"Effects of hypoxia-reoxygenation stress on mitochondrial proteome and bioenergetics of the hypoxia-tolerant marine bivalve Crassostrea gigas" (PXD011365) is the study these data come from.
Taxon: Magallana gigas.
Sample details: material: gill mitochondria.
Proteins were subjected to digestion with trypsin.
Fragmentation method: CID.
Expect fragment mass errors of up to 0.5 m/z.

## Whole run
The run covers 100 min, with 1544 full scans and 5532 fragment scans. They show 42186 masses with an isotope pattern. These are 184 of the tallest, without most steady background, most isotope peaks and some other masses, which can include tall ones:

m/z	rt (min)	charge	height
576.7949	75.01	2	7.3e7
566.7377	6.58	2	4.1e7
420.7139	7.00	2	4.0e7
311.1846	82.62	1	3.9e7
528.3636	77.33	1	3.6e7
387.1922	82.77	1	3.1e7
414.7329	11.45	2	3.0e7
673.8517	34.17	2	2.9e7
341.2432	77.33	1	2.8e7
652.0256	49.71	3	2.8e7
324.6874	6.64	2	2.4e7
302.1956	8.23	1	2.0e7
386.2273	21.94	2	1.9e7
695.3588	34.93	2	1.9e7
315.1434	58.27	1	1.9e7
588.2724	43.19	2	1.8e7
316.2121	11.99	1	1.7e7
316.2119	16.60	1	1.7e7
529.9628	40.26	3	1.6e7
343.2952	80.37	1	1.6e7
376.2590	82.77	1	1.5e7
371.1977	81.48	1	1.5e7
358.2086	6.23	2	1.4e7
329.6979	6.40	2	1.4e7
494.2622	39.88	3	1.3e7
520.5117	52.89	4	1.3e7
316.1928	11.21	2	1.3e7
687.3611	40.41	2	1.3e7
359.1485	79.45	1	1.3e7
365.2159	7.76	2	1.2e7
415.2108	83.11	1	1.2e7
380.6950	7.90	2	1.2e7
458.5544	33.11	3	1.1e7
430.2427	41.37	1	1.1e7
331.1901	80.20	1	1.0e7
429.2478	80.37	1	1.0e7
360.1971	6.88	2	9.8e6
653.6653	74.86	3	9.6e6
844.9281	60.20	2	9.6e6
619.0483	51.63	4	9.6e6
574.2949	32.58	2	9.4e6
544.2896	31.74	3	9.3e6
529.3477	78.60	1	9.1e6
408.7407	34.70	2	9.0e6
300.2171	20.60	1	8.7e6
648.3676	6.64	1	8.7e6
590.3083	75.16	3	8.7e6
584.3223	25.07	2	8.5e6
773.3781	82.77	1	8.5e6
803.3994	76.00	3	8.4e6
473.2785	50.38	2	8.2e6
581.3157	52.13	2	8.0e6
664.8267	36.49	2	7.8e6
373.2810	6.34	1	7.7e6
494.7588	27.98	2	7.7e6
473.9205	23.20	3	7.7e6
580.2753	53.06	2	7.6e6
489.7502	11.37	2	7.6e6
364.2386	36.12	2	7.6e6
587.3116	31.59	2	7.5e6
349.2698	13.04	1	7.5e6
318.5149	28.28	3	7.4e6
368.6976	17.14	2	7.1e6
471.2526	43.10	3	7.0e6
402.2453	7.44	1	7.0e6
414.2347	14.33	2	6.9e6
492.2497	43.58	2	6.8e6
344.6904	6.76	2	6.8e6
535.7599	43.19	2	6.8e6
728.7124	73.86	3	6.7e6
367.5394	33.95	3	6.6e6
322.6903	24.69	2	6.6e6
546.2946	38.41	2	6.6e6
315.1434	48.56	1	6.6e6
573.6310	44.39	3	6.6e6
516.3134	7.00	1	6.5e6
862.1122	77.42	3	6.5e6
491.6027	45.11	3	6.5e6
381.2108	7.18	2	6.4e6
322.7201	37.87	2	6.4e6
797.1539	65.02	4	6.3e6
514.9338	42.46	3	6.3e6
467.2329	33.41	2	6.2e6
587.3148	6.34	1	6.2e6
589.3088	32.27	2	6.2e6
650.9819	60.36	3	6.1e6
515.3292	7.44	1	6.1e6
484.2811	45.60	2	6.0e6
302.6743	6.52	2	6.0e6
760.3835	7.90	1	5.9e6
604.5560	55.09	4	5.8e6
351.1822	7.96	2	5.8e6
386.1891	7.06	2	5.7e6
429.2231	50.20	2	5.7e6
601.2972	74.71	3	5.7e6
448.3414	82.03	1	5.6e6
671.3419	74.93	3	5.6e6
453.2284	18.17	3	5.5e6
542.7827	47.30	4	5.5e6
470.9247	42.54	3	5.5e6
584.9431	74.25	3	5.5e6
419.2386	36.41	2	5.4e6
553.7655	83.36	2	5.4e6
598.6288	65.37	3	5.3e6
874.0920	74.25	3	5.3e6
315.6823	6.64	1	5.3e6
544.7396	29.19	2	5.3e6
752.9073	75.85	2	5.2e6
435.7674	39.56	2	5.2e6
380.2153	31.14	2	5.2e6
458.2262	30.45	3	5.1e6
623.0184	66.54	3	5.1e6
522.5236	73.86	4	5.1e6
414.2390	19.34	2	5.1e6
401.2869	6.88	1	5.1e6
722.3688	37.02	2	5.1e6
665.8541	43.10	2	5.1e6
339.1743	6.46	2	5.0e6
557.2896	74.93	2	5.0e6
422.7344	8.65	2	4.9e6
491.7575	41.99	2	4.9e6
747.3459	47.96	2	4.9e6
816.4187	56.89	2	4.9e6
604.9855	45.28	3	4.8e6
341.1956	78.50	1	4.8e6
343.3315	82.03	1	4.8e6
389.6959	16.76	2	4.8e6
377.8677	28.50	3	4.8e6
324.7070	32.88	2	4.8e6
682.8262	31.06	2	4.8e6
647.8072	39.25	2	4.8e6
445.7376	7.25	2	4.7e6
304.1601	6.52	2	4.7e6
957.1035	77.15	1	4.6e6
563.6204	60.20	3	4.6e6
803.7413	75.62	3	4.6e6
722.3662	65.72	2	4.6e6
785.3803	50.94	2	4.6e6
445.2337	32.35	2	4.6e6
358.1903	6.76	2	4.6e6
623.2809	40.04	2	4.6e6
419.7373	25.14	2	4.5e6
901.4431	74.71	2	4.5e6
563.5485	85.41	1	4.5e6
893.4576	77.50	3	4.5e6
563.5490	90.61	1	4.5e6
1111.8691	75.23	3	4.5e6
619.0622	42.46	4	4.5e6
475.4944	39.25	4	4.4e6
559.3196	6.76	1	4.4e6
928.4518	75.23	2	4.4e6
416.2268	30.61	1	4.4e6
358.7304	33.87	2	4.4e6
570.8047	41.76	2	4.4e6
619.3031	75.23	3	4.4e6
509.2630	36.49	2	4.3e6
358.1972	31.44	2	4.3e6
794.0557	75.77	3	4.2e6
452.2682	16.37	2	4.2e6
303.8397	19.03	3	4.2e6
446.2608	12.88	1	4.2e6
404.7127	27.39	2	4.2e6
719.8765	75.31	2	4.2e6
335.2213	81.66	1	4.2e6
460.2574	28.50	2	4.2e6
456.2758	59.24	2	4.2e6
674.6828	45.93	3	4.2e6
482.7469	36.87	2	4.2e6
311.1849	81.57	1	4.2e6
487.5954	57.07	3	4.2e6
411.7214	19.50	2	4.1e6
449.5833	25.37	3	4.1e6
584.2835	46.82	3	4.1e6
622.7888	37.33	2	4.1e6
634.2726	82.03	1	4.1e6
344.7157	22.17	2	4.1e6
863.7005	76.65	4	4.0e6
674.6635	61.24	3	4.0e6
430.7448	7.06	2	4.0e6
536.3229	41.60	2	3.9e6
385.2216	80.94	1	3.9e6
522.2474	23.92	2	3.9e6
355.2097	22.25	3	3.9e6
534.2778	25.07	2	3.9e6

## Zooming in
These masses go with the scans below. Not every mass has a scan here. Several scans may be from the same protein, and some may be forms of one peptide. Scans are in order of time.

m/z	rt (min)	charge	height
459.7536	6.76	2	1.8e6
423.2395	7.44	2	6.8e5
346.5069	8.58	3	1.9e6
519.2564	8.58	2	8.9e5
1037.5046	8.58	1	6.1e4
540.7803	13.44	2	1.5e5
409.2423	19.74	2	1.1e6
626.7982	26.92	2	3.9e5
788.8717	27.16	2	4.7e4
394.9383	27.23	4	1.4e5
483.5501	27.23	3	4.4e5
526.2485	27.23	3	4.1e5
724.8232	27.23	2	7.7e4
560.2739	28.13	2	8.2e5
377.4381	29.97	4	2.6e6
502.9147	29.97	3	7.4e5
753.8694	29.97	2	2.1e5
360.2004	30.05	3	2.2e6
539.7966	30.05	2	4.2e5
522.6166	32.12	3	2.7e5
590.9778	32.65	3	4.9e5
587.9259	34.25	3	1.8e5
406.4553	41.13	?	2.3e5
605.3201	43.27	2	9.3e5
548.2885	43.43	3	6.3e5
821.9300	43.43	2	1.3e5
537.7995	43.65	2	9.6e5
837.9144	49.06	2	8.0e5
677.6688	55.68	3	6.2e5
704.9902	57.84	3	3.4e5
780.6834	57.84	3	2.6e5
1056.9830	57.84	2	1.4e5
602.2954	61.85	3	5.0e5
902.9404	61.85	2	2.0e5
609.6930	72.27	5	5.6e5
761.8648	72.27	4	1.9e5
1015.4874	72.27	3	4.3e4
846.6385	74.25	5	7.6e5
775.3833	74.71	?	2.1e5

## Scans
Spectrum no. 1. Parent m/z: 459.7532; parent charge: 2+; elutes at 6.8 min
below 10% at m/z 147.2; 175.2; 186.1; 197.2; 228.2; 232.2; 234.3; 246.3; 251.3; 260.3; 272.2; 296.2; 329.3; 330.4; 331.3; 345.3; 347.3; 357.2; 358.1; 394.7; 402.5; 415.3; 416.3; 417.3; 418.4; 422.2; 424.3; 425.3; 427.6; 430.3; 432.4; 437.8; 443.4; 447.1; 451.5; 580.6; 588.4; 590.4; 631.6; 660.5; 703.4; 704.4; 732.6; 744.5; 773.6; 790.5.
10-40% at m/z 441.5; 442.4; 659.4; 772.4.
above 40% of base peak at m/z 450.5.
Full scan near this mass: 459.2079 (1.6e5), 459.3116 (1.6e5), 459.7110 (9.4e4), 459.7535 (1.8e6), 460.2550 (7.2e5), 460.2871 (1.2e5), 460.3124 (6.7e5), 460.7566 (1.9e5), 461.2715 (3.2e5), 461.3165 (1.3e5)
Leading candidate: RGDTSAALK
Confidence in the match: highly likely
Lower-ranked matches: nothing close
From: Dolichyl-diphosphooligosaccharide--protein glycosyltransferase subunit DAD1 (A0A8W8K2R5, Magallana gigas)
Marked peaks:
147.2,y1
329.3,b3
450.5,prec-H2O++
588.4,b6
590.4,y6
659.4,b7
660.5,b7 M+1
772.4,b8
773.6,b8 M+1

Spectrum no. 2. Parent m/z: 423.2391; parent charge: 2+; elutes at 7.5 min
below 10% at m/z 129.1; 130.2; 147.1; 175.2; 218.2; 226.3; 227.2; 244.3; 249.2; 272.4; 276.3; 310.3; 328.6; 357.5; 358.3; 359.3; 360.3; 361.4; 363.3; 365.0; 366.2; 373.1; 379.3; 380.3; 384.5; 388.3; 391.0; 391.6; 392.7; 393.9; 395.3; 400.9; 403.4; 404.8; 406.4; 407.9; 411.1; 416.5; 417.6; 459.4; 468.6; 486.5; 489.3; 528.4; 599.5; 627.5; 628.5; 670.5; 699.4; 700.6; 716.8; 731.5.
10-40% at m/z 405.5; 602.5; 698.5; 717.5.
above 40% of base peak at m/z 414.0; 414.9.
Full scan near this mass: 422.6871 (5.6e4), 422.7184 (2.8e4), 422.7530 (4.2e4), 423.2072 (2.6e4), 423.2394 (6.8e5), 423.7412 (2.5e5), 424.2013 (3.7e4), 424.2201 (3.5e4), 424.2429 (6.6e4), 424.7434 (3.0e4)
Leading candidate: KDLEGGVK
Confidence in the match: more likely than not
Lower-ranked matches: nothing close
From: Voltage-dependent anion-selective channel protein 2 (CGI_10008722, K1QXY2, Magallana gigas), if the peptide is right
Marked peaks:
129.1,y1-H2O
147.1,y1
226.3,b2-H2O
227.2,b2-NH3
359.3,y7++
360.3,y4
361.4,y4 M+1
414.0,prec-H2O++
489.3,y5
602.5,y6
717.5,y7

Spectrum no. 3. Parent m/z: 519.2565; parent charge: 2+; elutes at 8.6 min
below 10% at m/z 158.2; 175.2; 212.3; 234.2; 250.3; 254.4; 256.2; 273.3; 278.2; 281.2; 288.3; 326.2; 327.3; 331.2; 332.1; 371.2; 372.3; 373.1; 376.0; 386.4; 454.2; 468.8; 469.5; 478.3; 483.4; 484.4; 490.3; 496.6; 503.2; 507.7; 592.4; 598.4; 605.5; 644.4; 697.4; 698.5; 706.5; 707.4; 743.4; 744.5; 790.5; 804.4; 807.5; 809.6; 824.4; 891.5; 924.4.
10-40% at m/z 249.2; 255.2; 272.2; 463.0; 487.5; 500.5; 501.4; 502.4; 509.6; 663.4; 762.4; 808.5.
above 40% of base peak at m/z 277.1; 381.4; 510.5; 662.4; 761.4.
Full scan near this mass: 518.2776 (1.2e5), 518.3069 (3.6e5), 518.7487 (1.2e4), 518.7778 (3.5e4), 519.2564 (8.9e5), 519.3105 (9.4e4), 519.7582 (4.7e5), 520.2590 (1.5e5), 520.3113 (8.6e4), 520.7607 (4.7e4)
Leading candidate: LYVGSM(+15.99)HSK
Confidence in the match: almost certain
Lower-ranked matches: nothing close
From: ATPase subunit 6 (Q9T7K7, Magallana gigas)
Marked peaks:
234.2,y2
249.2,a2
277.1,b2
371.2,y3
381.4,y7++
463.0,y8++
510.5,prec-H2O++
605.5,y5
644.4,y6-H2O
662.4,y6
663.4,y6 M+1
743.4,y7-H2O
744.5,y7-H2O M+1
761.4,y7
762.4,y7 M+1
804.4,b7
891.5,b8
924.4,y8

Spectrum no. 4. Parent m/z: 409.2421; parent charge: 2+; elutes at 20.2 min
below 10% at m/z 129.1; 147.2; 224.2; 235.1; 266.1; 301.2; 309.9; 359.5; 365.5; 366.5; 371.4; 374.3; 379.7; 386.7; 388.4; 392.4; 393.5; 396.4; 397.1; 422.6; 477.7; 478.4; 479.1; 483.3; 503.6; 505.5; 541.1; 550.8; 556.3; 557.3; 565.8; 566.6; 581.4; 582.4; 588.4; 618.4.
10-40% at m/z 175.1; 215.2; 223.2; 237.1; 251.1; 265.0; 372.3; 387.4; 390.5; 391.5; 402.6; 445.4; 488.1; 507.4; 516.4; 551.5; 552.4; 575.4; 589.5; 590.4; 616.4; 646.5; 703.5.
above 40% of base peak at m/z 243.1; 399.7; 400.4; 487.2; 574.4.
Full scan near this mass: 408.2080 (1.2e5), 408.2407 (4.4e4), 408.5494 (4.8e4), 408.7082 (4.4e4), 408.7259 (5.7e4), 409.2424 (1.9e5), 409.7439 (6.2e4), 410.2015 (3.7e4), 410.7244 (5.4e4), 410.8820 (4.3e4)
Leading candidate: not identified

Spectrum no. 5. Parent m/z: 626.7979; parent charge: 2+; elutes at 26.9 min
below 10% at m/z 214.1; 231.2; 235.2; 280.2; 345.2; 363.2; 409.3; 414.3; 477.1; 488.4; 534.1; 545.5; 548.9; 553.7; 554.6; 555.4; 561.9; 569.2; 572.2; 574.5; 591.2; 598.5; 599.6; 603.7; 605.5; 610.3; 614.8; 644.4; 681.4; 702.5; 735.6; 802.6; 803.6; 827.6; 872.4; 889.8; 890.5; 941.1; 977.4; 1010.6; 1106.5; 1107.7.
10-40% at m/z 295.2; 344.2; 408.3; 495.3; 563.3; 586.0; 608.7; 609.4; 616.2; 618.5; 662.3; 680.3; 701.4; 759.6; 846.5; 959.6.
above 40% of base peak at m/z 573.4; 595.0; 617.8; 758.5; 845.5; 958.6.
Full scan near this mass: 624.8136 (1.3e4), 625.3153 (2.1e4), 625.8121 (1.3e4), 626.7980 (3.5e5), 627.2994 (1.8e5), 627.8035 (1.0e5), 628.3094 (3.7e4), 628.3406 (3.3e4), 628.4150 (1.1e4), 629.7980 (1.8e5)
Leading candidate: M(+15.99)M(+15.99)LSGGAPLSEK
Confidence in the match: almost certain
Lower-ranked matches: nothing close
From: long-chain-fatty-acid--CoA ligase (A0A8W8IL50, Magallana gigas)
Marked peaks:
295.2,b2
363.2,y3
408.3,b3
409.3,b3 M+1
495.3,b4
573.4,y5
574.5,y5 M+1
591.2,b6-H2O
609.4,b6
617.8,prec-H2O++
644.4,y6
662.3,b7-H2O
680.3,b7
681.4,b7 M+1
701.4,y7
702.5,y7 M+1
758.5,y8
759.6,y8 M+1
827.6,y9-H2O
845.5,y9
846.5,y9 M+1
872.4,b9-H2O
890.5,b9
958.6,y10
959.6,y10 M+1
977.4,b10
1106.5,b11
1107.7,b11 M+1

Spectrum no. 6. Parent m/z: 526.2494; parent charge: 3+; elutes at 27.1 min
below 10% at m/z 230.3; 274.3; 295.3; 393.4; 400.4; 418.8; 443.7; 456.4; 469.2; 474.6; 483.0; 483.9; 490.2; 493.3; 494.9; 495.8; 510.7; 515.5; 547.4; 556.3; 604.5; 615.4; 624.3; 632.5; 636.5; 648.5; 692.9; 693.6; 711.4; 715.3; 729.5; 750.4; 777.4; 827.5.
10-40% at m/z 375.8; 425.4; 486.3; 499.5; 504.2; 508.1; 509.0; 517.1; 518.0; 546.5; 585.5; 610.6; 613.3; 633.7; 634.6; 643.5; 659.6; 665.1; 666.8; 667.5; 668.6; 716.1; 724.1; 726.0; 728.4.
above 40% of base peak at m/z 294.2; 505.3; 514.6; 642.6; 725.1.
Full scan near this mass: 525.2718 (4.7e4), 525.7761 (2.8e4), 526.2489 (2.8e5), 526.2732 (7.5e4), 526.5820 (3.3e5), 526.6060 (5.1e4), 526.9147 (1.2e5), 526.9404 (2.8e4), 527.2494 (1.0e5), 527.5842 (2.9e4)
Leading candidate: KIEDLEVHGM(+15.99)DM(+15.99)K
Confidence in the match: almost certain
Lower-ranked matches: nothing close
From: UDP-glucose:glycoprotein glucosyltransferase 1 (CGI_10019410, K1RTD6, Magallana gigas)
Marked peaks:
294.2,y2
375.8,y6++
425.4,y7++
483.0,b8++
486.3,b4
546.5,y9++
556.3,y4
613.3,y5
642.6,b11++
668.6,y11++
716.1,b12++ or y12-H2O++
725.1,y12++
728.4,b6
729.5,b6 M+1
750.4,y6
827.5,b7

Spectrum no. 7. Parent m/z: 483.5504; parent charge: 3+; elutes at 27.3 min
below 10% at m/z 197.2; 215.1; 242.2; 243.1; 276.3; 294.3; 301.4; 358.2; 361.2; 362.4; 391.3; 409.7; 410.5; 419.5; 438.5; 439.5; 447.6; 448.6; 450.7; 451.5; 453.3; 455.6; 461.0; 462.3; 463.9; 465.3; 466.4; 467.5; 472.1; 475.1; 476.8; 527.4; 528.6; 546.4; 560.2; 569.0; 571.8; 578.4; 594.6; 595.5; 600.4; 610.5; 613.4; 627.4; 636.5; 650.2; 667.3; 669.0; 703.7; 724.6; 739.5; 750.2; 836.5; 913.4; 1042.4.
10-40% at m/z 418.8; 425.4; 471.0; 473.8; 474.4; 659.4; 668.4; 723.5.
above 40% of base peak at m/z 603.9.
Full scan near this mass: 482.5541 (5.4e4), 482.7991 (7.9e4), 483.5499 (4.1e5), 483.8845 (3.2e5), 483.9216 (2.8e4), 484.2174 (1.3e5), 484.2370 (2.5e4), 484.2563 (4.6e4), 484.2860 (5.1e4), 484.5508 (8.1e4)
Relative to scan 6, this peptide measures about 128.10 Da lighter. The peaks in common include that scan's y2, y7++, y9++ and y11++. Moved by the same mass, divided by the ion's charge: that scan's b4 to 358.2 (b3 here), b8++ to 418.8 (b7++ here), b11++ to 578.4 (b10++ here).
Leading candidate: IEDLEVHGM(+15.99)DM(+15.99)K
Confidence in the match: almost certain
Lower-ranked matches: nothing close
From: UDP-glucose:glycoprotein glucosyltransferase 1 (CGI_10019410, K1RTD6, Magallana gigas)
Marked peaks:
215.1,a2
243.1,b2
294.3,y2
358.2,b3
409.7,b7-H2O++
418.8,b7++
425.4,y7++
453.3,b4-H2O
546.4,y9++
578.4,b10++
603.9,y10++
659.4,y11-H2O++
668.4,y11++
836.5,b7

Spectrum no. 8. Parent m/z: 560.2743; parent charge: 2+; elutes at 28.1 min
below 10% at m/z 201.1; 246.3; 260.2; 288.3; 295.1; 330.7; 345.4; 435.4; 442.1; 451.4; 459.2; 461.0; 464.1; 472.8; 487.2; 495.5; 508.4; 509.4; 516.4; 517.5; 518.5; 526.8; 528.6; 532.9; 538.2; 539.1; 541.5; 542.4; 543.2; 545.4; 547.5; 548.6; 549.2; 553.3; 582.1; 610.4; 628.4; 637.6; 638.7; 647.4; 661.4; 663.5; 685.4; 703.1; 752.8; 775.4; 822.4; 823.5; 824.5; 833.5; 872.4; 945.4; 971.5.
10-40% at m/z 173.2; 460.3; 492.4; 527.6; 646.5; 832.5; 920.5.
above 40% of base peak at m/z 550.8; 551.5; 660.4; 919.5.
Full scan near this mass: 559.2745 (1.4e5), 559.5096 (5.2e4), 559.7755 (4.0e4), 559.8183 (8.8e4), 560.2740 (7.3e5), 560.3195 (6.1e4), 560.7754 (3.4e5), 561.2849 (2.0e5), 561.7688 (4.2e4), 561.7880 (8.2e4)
Leading candidate: SISGDPAGPYR
Confidence in the match: almost certain
Lower-ranked matches: nothing close
From: long-chain-fatty-acid--CoA ligase (A0A8W8IL50, Magallana gigas)
Marked peaks:
173.2,a2
201.1,b2
260.2,a3
288.3,b3
330.7,y6++
435.4,y3
460.3,b5
492.4,y4
545.4,y5-H2O
551.5,prec-H2O++
610.4,b7-H2O
628.4,b7
660.4,y6
661.4,y6 M+1
685.4,b8
775.4,y7
832.5,y8
833.5,y8 M+1
919.5,y9
920.5,y9 M+1
945.4,b10

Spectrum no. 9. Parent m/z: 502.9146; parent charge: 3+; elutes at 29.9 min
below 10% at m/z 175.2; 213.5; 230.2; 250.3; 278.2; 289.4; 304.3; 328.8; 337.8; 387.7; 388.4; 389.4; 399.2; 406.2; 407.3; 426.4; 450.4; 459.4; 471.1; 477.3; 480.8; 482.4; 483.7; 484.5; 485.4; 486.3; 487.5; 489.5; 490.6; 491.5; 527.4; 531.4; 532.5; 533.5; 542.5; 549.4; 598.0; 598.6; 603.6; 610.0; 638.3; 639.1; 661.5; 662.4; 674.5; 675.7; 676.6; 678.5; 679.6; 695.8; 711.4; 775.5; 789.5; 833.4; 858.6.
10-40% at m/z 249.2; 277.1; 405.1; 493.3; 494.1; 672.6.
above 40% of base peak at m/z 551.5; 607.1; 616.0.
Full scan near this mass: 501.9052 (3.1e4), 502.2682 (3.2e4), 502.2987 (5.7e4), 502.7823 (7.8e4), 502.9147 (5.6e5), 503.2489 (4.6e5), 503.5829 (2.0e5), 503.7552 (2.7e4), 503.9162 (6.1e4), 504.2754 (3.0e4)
Leading candidate: YLEPSKDFTHNR
Confidence in the match: almost certain
Lower-ranked matches: nothing close
From: Uncharacterized protein (A0A8W8IAP3, Magallana gigas)
Marked peaks:
175.2,y1
249.2,a2
277.1,b2
405.1,y10-H2O+++
426.4,y3
459.4,y7++
527.4,y4
551.5,y9++
607.1,y10-H2O++
616.0,y10++
672.6,y11++
674.5,y5
789.5,y6
833.4,b7

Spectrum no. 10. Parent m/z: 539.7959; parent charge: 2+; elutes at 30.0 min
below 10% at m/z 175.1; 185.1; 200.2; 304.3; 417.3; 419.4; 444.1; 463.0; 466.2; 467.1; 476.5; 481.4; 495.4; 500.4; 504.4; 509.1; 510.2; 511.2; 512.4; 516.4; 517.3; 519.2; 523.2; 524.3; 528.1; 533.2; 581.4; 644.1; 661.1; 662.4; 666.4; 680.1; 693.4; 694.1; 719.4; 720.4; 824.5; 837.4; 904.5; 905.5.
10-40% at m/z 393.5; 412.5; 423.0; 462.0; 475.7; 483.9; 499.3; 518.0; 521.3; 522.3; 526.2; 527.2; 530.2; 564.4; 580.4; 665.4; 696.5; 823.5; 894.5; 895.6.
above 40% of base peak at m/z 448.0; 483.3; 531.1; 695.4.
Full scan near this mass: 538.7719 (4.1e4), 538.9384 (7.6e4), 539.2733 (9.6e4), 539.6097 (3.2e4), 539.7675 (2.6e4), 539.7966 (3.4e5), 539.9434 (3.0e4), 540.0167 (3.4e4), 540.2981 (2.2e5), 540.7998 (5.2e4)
Leading candidate: IAAKDYIER
Confidence in the match: almost certain
Lower-ranked matches: nothing close
From: UDP-glucose:glycoprotein glucosyltransferase 1 (CGI_10019410, K1RTD6, Magallana gigas)
Marked peaks:
175.1,y1
185.1,b2
304.3,y2
412.5,y6++
417.3,y3
448.0,y7++
481.4,b5-H2O
483.3,y8++
499.3,b5
500.4,b5 M+1
531.1,prec-H2O++
580.4,y4
581.4,y4 M+1
662.4,b6
695.4,y5
696.5,y5 M+1
823.5,y6
824.5,y6 M+1
894.5,y7
895.6,y7 M+1
904.5,b8

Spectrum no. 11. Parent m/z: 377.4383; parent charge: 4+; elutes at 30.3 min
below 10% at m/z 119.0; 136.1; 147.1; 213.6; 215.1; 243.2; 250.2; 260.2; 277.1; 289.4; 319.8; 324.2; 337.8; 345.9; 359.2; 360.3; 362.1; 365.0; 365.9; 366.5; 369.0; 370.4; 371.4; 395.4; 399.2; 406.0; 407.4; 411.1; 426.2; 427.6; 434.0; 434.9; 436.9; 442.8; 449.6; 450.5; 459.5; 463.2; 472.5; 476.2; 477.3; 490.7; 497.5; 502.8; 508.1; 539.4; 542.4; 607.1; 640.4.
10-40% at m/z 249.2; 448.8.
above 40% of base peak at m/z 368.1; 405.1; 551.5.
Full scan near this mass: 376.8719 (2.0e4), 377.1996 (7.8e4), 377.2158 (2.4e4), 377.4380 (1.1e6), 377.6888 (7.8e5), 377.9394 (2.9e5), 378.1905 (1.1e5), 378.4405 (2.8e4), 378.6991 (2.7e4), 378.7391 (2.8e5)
Same neutral mass as scan 9, in a different charge state and at about the same time. The peaks in common include that scan's b2, y3 and y9++.
Leading candidate: YLEPSKDFTHNR
Confidence in the match: almost certain
Lower-ranked matches: nothing close
From: Uncharacterized protein (A0A8W8IAP3, Magallana gigas)
Marked peaks:
249.2,a2
277.1,b2
337.8,y5++
368.1,y9+++
405.1,y10-H2O+++
426.2,y3
448.8,y11+++
551.5,y9++

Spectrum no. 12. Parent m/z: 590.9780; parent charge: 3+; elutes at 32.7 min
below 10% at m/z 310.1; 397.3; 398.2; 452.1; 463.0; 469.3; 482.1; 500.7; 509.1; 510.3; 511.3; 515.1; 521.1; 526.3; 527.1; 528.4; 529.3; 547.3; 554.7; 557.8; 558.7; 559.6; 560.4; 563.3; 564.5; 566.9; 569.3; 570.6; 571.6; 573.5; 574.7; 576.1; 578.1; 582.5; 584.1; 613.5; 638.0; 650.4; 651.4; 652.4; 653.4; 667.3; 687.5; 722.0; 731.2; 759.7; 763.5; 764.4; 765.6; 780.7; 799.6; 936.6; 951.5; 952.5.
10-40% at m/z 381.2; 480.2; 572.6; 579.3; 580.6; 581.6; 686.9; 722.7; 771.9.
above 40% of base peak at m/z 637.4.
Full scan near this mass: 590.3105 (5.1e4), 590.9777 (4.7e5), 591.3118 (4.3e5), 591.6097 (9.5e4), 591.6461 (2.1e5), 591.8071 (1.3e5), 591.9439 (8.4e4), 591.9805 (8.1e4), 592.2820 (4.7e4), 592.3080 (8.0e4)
Leading candidate: not identified

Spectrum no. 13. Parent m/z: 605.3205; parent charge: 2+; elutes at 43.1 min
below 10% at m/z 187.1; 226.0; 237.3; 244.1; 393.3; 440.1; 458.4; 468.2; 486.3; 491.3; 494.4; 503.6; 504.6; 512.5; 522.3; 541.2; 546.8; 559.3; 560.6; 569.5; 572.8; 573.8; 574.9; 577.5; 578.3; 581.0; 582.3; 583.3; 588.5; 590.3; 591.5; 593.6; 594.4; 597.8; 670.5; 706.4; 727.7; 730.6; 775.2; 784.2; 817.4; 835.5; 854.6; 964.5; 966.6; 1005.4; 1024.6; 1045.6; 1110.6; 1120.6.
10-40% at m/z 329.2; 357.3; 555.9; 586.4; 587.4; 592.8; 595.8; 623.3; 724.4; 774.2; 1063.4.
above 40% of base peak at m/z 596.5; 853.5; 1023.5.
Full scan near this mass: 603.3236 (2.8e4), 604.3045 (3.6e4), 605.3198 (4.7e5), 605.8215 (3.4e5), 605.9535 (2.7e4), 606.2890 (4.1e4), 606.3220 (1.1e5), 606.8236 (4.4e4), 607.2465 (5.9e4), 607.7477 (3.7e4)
Leading candidate: VSGIETTEFVK
Confidence in the match: almost certain
Lower-ranked matches: nothing close
From: Calponin-homology (CH) domain-containing protein (A0A8W8IQJ7, Magallana gigas)
Marked peaks:
187.1,b2
329.2,a4
357.3,b4
393.3,y3
486.3,b5
522.3,y4
555.9,y10++
559.3,a6
587.4,b6
588.5,b6 M+1
596.5,prec-H2O++
623.3,y5
706.4,y6-H2O
724.4,y6
817.4,b8
835.5,y7-H2O
853.5,y7
854.6,y7 M+1
964.5,b9
966.6,y8
1023.5,y9
1024.6,y9 M+1
1045.6,b10-H2O
1063.4,b10
1110.6,y10

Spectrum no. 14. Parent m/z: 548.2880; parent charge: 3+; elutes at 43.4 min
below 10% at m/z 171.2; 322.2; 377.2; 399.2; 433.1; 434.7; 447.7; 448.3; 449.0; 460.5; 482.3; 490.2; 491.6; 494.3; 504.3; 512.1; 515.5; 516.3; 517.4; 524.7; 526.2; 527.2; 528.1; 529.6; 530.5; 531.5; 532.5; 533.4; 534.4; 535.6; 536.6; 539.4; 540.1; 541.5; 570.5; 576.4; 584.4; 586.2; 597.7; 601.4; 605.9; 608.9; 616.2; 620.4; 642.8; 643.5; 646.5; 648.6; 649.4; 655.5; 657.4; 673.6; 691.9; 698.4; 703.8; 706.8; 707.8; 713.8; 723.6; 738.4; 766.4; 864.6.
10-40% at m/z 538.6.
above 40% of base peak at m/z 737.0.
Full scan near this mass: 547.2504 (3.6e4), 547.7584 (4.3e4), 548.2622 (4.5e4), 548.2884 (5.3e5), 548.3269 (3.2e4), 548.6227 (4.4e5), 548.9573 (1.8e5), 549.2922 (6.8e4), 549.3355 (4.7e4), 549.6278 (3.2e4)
Leading candidate: AVYVALQSLDNNHAK
Confidence in the match: highly likely
Lower-ranked matches: nothing close
From: UDP-glucose:glycoprotein glucosyltransferase 1 (CGI_10019410, K1RTD6, Magallana gigas)
Marked peaks:
570.5,y10++
605.9,y11++
655.5,y12++
737.0,y13++

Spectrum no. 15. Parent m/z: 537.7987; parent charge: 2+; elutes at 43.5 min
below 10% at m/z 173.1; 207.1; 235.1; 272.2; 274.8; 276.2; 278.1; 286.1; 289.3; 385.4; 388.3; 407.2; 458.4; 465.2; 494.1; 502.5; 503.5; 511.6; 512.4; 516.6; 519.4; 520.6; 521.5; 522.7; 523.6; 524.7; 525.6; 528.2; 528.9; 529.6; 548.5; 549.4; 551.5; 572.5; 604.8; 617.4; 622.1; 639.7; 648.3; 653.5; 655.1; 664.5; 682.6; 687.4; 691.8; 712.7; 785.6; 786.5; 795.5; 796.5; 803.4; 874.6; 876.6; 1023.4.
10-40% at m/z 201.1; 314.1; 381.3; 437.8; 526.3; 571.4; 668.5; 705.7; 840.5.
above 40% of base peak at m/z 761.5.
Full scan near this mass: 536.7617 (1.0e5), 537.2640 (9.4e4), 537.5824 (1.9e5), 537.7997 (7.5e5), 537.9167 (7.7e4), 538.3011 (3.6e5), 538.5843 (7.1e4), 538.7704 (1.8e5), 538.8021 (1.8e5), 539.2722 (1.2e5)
Leading candidate: AEIPIYVNR
Confidence in the match: almost certain
Lower-ranked matches: nothing close
From: Transmembrane 9 superfamily member (CGI_10008014, K1P7L5, Magallana gigas)
Marked peaks:
173.1,a2
201.1,b2
272.2,y2-NH3
276.2,y4++
289.3,y2
314.1,b3
381.3,y6++
388.3,y3
437.8,y7++
551.5,y4
687.4,b6
761.5,y6
786.5,b7
874.6,y7

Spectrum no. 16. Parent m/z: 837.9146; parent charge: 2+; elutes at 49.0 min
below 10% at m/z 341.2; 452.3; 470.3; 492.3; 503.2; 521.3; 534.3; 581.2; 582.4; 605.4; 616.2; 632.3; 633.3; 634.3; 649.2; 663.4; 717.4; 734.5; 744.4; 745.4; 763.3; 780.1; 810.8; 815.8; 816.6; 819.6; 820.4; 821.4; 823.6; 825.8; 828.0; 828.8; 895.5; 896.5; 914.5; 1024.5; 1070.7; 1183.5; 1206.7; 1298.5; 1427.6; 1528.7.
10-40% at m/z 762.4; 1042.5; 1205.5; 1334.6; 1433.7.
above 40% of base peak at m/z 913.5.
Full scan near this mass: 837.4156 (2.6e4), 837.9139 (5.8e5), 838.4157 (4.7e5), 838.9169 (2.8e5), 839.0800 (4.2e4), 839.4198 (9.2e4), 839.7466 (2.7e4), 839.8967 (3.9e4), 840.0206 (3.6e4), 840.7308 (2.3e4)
Leading candidate: LQVEYEPPNIDETK
Confidence in the match: almost certain
Lower-ranked matches: nothing close
From: UDP-glucose:glycoprotein glucosyltransferase 1 (CGI_10019410, K1RTD6, Magallana gigas)
Marked peaks:
470.3,b4
492.3,y4
633.3,b5
717.4,y12++
744.4,b6-H2O
762.4,b6
763.3,b6 M+1
816.6,y7
895.5,y8-H2O
913.5,y8
914.5,y8 M+1
1024.5,y9-H2O
1042.5,y9
1183.5,b10
1205.5,y10
1206.7,y10 M+1
1334.6,y11
1427.6,b12
1433.7,y12
1528.7,b13

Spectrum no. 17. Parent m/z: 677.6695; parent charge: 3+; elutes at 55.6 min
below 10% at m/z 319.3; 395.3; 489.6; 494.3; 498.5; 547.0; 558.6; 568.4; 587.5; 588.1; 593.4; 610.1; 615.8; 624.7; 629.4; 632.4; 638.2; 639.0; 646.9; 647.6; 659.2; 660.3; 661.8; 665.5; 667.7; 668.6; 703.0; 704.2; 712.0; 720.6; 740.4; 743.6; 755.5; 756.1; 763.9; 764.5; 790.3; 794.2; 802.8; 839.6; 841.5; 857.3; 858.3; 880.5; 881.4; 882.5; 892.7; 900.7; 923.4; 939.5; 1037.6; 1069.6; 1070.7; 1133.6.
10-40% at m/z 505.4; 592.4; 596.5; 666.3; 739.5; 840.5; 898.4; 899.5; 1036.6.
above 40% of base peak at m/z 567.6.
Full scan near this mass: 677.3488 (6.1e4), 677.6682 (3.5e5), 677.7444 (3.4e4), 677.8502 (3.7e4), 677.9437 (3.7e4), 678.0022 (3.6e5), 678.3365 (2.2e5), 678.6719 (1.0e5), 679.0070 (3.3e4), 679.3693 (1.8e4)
Leading candidate: ADLKGPDSNPPVTFSWSGR
Confidence in the match: almost certain
Lower-ranked matches: nothing close
From: Calponin-homology (CH) domain-containing protein (A0A8W8IQJ7, Magallana gigas)
Marked peaks:
319.3,y3
505.4,y4
567.6,y10++
592.4,y5
593.4,y5 M+1
596.5,b12++
646.9,b13++
739.5,y6
740.4,y6 M+1
840.5,y7
841.5,y7 M+1
880.5,b9-H2O
898.4,b9
899.5,b9 M+1
939.5,y8
1036.6,y9
1037.6,y9 M+1
1133.6,y10

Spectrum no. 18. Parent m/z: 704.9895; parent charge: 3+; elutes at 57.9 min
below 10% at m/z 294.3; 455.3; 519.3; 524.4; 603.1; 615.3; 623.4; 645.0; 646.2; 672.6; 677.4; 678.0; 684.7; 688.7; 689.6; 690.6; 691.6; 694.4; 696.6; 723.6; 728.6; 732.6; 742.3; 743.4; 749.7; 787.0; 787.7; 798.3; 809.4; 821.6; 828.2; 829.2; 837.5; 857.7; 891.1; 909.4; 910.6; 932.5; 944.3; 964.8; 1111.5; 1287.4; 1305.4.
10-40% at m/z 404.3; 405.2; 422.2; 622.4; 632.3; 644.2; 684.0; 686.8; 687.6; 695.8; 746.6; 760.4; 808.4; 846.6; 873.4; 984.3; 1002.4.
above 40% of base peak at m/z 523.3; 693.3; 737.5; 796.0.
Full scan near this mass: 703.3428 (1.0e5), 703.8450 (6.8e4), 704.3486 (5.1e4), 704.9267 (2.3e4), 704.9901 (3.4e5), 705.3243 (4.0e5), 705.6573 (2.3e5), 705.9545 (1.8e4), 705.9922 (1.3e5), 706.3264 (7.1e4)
Leading candidate: ANM(+15.99)DALQLEDSTWVTQM(+15.99)K
Confidence in the match: almost certain
Lower-ranked matches: nothing close
From: Sodium/calcium exchanger 3 (CGI_10016450, K1RGC9, Magallana gigas)
Marked peaks:
294.3,y2
404.3,y3-H2O
422.2,y3
455.3,y7++
519.3,b5
523.3,y4
524.4,y4 M+1
615.3,b6-NH3
622.4,y5
623.4,y5 M+1
632.3,b6
644.2,b12-H2O++
677.4,y11++
732.6,y12-H2O++
737.5,b13-H2O++
742.3,b7-H2O
743.4,b7-NH3
746.6,b13++
760.4,b7
787.0,b14-H2O++
796.0,b14++
808.4,y6
809.4,y6 M+1
837.5,b15-H2O++
846.6,b15++
873.4,b8
891.1,y15++
909.4,y7
910.6,b16++
984.3,b17++
1002.4,b9
1111.5,y9

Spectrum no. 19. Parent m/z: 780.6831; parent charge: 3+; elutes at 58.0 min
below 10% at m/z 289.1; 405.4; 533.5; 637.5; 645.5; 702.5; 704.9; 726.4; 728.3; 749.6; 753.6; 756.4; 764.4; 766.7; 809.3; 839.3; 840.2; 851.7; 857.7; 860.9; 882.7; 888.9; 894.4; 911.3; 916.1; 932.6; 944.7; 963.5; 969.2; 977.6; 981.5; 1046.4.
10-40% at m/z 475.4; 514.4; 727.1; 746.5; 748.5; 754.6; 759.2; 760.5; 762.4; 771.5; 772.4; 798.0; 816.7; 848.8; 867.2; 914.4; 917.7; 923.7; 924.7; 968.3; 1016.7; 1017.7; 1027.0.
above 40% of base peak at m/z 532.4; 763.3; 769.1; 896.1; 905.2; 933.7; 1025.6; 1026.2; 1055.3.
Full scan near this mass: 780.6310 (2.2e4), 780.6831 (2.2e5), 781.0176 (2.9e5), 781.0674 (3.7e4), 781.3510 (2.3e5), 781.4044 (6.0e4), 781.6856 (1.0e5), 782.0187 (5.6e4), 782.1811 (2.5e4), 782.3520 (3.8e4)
Leading candidate: M(+15.99)FYHQPSDAEWDATLGSVGGR
Confidence in the match: almost certain
Lower-ranked matches: nothing close
From: Transmembrane 9 superfamily member (CGI_10008014, K1P7L5, Magallana gigas)
Marked peaks:
289.1,y3
475.4,y5
532.4,y6
533.5,y6 M+1
645.5,y7
704.9,b11++
746.5,y8
762.4,b12++
798.0,b13++
809.3,y16++
839.3,b14-H2O++
848.8,b14++
896.1,b15-H2O++
905.2,b15++
932.6,y10
933.7,b16++
1017.7,b18-H2O++
1026.2,b18++
1055.3,b19++

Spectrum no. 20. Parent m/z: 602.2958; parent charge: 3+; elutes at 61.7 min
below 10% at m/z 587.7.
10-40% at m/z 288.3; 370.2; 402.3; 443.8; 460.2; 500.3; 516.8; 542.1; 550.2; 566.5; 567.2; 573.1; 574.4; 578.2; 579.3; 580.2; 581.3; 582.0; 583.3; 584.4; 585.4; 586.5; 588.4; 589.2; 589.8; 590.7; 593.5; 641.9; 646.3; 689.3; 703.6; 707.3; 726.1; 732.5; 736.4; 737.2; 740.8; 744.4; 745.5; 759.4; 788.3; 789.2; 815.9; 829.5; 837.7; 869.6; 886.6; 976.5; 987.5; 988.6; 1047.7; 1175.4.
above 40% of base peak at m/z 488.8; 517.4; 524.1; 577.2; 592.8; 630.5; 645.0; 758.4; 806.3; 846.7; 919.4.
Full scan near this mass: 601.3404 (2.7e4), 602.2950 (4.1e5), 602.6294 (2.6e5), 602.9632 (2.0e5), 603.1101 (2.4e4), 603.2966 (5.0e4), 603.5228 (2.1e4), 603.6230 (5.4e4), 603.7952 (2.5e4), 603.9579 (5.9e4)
Leading candidate: SM(+15.99)EDVEVIGAQIDNLR
Confidence in the match: almost certain
Lower-ranked matches: nothing close
From: long-chain-fatty-acid--CoA ligase (A0A8W8IL50, Magallana gigas)
Marked peaks:
288.3,y2
402.3,y3
443.8,y8++
460.2,b8++
488.8,b9++
500.3,y9++
517.4,y4
524.1,b10++
550.2,y10++ or a5
588.4,b11++
630.5,y5
645.0,b12++
689.3,b6-H2O
707.3,b6
758.4,y6
788.3,b7-H2O
806.3,b7
815.9,b15++
829.5,y7
886.6,y8
919.4,b8
976.5,b9
1047.7,b10
1175.4,b11

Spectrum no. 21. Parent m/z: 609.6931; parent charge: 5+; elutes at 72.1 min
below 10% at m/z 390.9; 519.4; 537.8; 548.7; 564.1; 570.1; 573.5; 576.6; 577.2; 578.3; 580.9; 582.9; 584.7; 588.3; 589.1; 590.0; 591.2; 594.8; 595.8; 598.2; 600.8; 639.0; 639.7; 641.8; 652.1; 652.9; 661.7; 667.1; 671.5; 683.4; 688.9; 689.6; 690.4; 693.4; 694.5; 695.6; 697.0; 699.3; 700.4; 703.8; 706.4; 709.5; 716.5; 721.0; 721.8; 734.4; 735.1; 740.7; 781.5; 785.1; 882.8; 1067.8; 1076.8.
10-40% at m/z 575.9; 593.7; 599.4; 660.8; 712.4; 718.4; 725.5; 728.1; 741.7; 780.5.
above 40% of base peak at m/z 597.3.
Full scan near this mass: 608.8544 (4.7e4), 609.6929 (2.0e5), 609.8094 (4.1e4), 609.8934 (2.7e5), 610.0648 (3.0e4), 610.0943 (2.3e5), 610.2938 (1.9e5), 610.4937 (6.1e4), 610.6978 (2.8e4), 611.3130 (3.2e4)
Leading candidate: M(+15.99)SEQLLKDEDDDKSIWDSISSSFKPK
Confidence in the match: highly likely
Lower-ranked matches: nothing close
From: UDP-glucose:glycoprotein glucosyltransferase 1 (CGI_10019410, K1RTD6, Magallana gigas)
Marked peaks:
390.9,y7++
519.4,y4
575.9,y15+++
588.3,b5-NH3
589.1,b5-NH3 M+1
660.8,b11++
693.4,y6
694.5,y6 M+1
718.4,b6 or b12++
741.7,y13++
780.5,y7
781.5,y7 M+1

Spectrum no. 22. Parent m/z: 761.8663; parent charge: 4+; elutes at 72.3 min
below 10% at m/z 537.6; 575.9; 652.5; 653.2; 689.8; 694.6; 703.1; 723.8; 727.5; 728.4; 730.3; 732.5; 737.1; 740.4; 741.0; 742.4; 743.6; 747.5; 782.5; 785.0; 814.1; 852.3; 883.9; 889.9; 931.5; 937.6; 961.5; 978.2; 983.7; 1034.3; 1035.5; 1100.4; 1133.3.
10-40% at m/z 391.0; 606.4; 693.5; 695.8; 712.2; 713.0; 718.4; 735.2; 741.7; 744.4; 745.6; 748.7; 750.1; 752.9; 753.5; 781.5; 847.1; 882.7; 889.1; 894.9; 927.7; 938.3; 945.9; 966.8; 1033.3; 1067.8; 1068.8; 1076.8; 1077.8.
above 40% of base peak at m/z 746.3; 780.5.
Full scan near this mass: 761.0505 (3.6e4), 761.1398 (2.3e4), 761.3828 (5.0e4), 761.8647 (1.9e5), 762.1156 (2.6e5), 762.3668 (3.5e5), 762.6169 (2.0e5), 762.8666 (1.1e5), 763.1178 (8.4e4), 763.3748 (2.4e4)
The same neutral mass as scan 21, at another charge and at about the same time. Shared peaks include that scan's y6, y7, y7++ and y13++.
Leading candidate: M(+15.99)SEQLLKDEDDDKSIWDSISSSFKPK
Confidence in the match: almost certain
Lower-ranked matches: nothing close
From: UDP-glucose:glycoprotein glucosyltransferase 1 (CGI_10019410, K1RTD6, Magallana gigas)
Marked peaks:
391.0,y7++
606.4,y5
693.5,y6
694.6,y6 M+1
718.4,b6 or b12++
741.7,y13++
780.5,y7
781.5,y7 M+1
814.1,b21+++ or y21+++
882.7,b15++
961.5,b8
978.2,y17++
1033.3,b17++
1067.8,b18-H2O++
1076.8,b18++
1100.4,y19++
1133.3,b19++

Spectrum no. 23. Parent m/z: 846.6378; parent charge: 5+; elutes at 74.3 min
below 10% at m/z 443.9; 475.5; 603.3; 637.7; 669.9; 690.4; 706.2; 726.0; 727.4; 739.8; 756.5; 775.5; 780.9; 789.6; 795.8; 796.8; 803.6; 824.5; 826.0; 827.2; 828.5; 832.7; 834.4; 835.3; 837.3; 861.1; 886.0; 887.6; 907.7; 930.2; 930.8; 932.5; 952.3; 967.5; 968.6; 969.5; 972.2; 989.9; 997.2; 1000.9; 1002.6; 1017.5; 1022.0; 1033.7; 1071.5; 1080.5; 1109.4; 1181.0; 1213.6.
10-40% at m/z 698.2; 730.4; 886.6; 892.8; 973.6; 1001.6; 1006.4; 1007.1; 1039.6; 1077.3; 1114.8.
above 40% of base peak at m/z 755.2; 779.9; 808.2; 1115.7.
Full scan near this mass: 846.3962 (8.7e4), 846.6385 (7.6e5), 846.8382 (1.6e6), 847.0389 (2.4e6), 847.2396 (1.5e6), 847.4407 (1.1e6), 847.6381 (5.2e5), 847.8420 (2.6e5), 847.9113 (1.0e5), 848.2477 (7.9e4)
Leading candidate: ELNELKDQHSAIKLPADPDTPAYQIEVVLDPVSQEAQK
Confidence in the match: highly likely
Lower-ranked matches: nothing close
From: UDP-glucose:glycoprotein glucosyltransferase 1 (CGI_10019410, K1RTD6, Magallana gigas)
Marked peaks:
475.5,y4
603.3,y5
690.4,y6
727.4,b6
789.6,y7
795.8,b22+++
824.5,b7-H2O
886.6,y8
887.6,y8 M+1
892.8,b24+++
973.6,b26+++
1001.6,y9
1002.6,y9 M+1
1006.4,b27+++
1039.6,b28+++
1077.3,b29+++
1114.8,y10
1115.7,y20++
1213.6,y11

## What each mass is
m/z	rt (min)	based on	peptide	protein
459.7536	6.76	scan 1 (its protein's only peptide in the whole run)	RGDTSAALK	Dolichyl-diphosphooligosaccharide--protein glycosyltransferase subunit DAD1 (A0A8W8K2R5) (rests on one peptide)
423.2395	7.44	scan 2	KDLEGGVK (uncertain)	Voltage-dependent anion-selective channel protein 2 (K1QXY2), if the peptide is right
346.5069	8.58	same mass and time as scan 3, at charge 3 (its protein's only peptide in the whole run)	LYVGSM(+15.99)HSK	ATPase subunit 6 (Q9T7K7) (rests on one peptide)
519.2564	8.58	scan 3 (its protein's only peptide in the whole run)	LYVGSM(+15.99)HSK	ATPase subunit 6 (Q9T7K7) (rests on one peptide)
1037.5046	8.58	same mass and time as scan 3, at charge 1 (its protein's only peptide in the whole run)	LYVGSM(+15.99)HSK	ATPase subunit 6 (Q9T7K7) (rests on one peptide)
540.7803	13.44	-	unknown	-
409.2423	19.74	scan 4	unknown	-
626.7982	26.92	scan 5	M(+15.99)M(+15.99)LSGGAPLSEK	long-chain-fatty-acid--CoA ligase (A0A8W8IL50)
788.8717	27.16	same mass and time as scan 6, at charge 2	KIEDLEVHGM(+15.99)DM(+15.99)K	UDP-glucose:glycoprotein glucosyltransferase 1 (K1RTD6)
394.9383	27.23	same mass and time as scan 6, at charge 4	KIEDLEVHGM(+15.99)DM(+15.99)K	UDP-glucose:glycoprotein glucosyltransferase 1 (K1RTD6)
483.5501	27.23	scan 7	IEDLEVHGM(+15.99)DM(+15.99)K	UDP-glucose:glycoprotein glucosyltransferase 1 (K1RTD6)
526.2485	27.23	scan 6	KIEDLEVHGM(+15.99)DM(+15.99)K	UDP-glucose:glycoprotein glucosyltransferase 1 (K1RTD6)
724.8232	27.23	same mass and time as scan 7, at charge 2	IEDLEVHGM(+15.99)DM(+15.99)K	UDP-glucose:glycoprotein glucosyltransferase 1 (K1RTD6)
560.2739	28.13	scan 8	SISGDPAGPYR	long-chain-fatty-acid--CoA ligase (A0A8W8IL50)
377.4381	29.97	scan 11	YLEPSKDFTHNR	Uncharacterized protein (A0A8W8IAP3)
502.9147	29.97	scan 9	YLEPSKDFTHNR	Uncharacterized protein (A0A8W8IAP3)
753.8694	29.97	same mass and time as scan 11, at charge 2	YLEPSKDFTHNR	Uncharacterized protein (A0A8W8IAP3)
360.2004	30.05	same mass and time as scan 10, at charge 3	IAAKDYIER	UDP-glucose:glycoprotein glucosyltransferase 1 (K1RTD6)
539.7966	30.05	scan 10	IAAKDYIER	UDP-glucose:glycoprotein glucosyltransferase 1 (K1RTD6)
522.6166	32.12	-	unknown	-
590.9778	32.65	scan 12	unknown	-
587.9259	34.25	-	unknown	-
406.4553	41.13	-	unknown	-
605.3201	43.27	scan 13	VSGIETTEFVK	Calponin-homology (CH) domain-containing protein (A0A8W8IQJ7)
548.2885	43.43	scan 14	AVYVALQSLDNNHAK	UDP-glucose:glycoprotein glucosyltransferase 1 (K1RTD6)
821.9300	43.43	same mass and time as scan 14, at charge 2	AVYVALQSLDNNHAK	UDP-glucose:glycoprotein glucosyltransferase 1 (K1RTD6)
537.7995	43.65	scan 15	AEIPIYVNR	Transmembrane 9 superfamily member (K1P7L5)
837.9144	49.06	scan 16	LQVEYEPPNIDETK	UDP-glucose:glycoprotein glucosyltransferase 1 (K1RTD6)
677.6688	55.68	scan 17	ADLKGPDSNPPVTFSWSGR	Calponin-homology (CH) domain-containing protein (A0A8W8IQJ7)
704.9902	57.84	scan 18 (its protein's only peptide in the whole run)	ANM(+15.99)DALQLEDSTWVTQM(+15.99)K	Sodium/calcium exchanger 3 (K1RGC9) (rests on one peptide)
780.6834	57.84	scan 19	M(+15.99)FYHQPSDAEWDATLGSVGGR	Transmembrane 9 superfamily member (K1P7L5)
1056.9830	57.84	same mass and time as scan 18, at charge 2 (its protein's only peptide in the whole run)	ANM(+15.99)DALQLEDSTWVTQM(+15.99)K	Sodium/calcium exchanger 3 (K1RGC9) (rests on one peptide)
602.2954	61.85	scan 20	SM(+15.99)EDVEVIGAQIDNLR	long-chain-fatty-acid--CoA ligase (A0A8W8IL50)
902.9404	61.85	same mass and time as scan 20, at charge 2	SM(+15.99)EDVEVIGAQIDNLR	long-chain-fatty-acid--CoA ligase (A0A8W8IL50)
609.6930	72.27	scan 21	M(+15.99)SEQLLKDEDDDKSIWDSISSSFKPK	UDP-glucose:glycoprotein glucosyltransferase 1 (K1RTD6)
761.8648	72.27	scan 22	M(+15.99)SEQLLKDEDDDKSIWDSISSSFKPK	UDP-glucose:glycoprotein glucosyltransferase 1 (K1RTD6)
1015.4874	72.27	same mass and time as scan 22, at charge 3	M(+15.99)SEQLLKDEDDDKSIWDSISSSFKPK	UDP-glucose:glycoprotein glucosyltransferase 1 (K1RTD6)
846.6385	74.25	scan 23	ELNELKDQHSAIKLPADPDTPAYQIEVVLDPVSQEAQK	UDP-glucose:glycoprotein glucosyltransferase 1 (K1RTD6)
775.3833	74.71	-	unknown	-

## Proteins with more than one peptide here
- Scans 5, 8 and 20: 3 peptides of long-chain-fatty-acid--CoA ligase (A0A8W8IL50, Magallana gigas). These scans cover residues 11-21, 209-224 and 401-412 of its 672 residues.
- Scans 6, 7, 10, 14, 16, 21, 22 and 23: 7 peptides of UDP-glucose:glycoprotein glucosyltransferase 1 (CGI_10019410, K1RTD6, Magallana gigas). These scans cover residues 553-561, 739-753, 774-786, 892-929, 1122-1147 and 1427-1440 of its 1528 residues.
- Scans 13 and 17: 2 peptides of Calponin-homology (CH) domain-containing protein (A0A8W8IQJ7, Magallana gigas). These scans cover residues 42-52 and 385-403 of its 1542 residues.
- Scans 15 and 19: 2 peptides of Transmembrane 9 superfamily member (CGI_10008014, K1P7L5, Magallana gigas). These scans cover residues 39-47 and 197-217 of its 652 residues.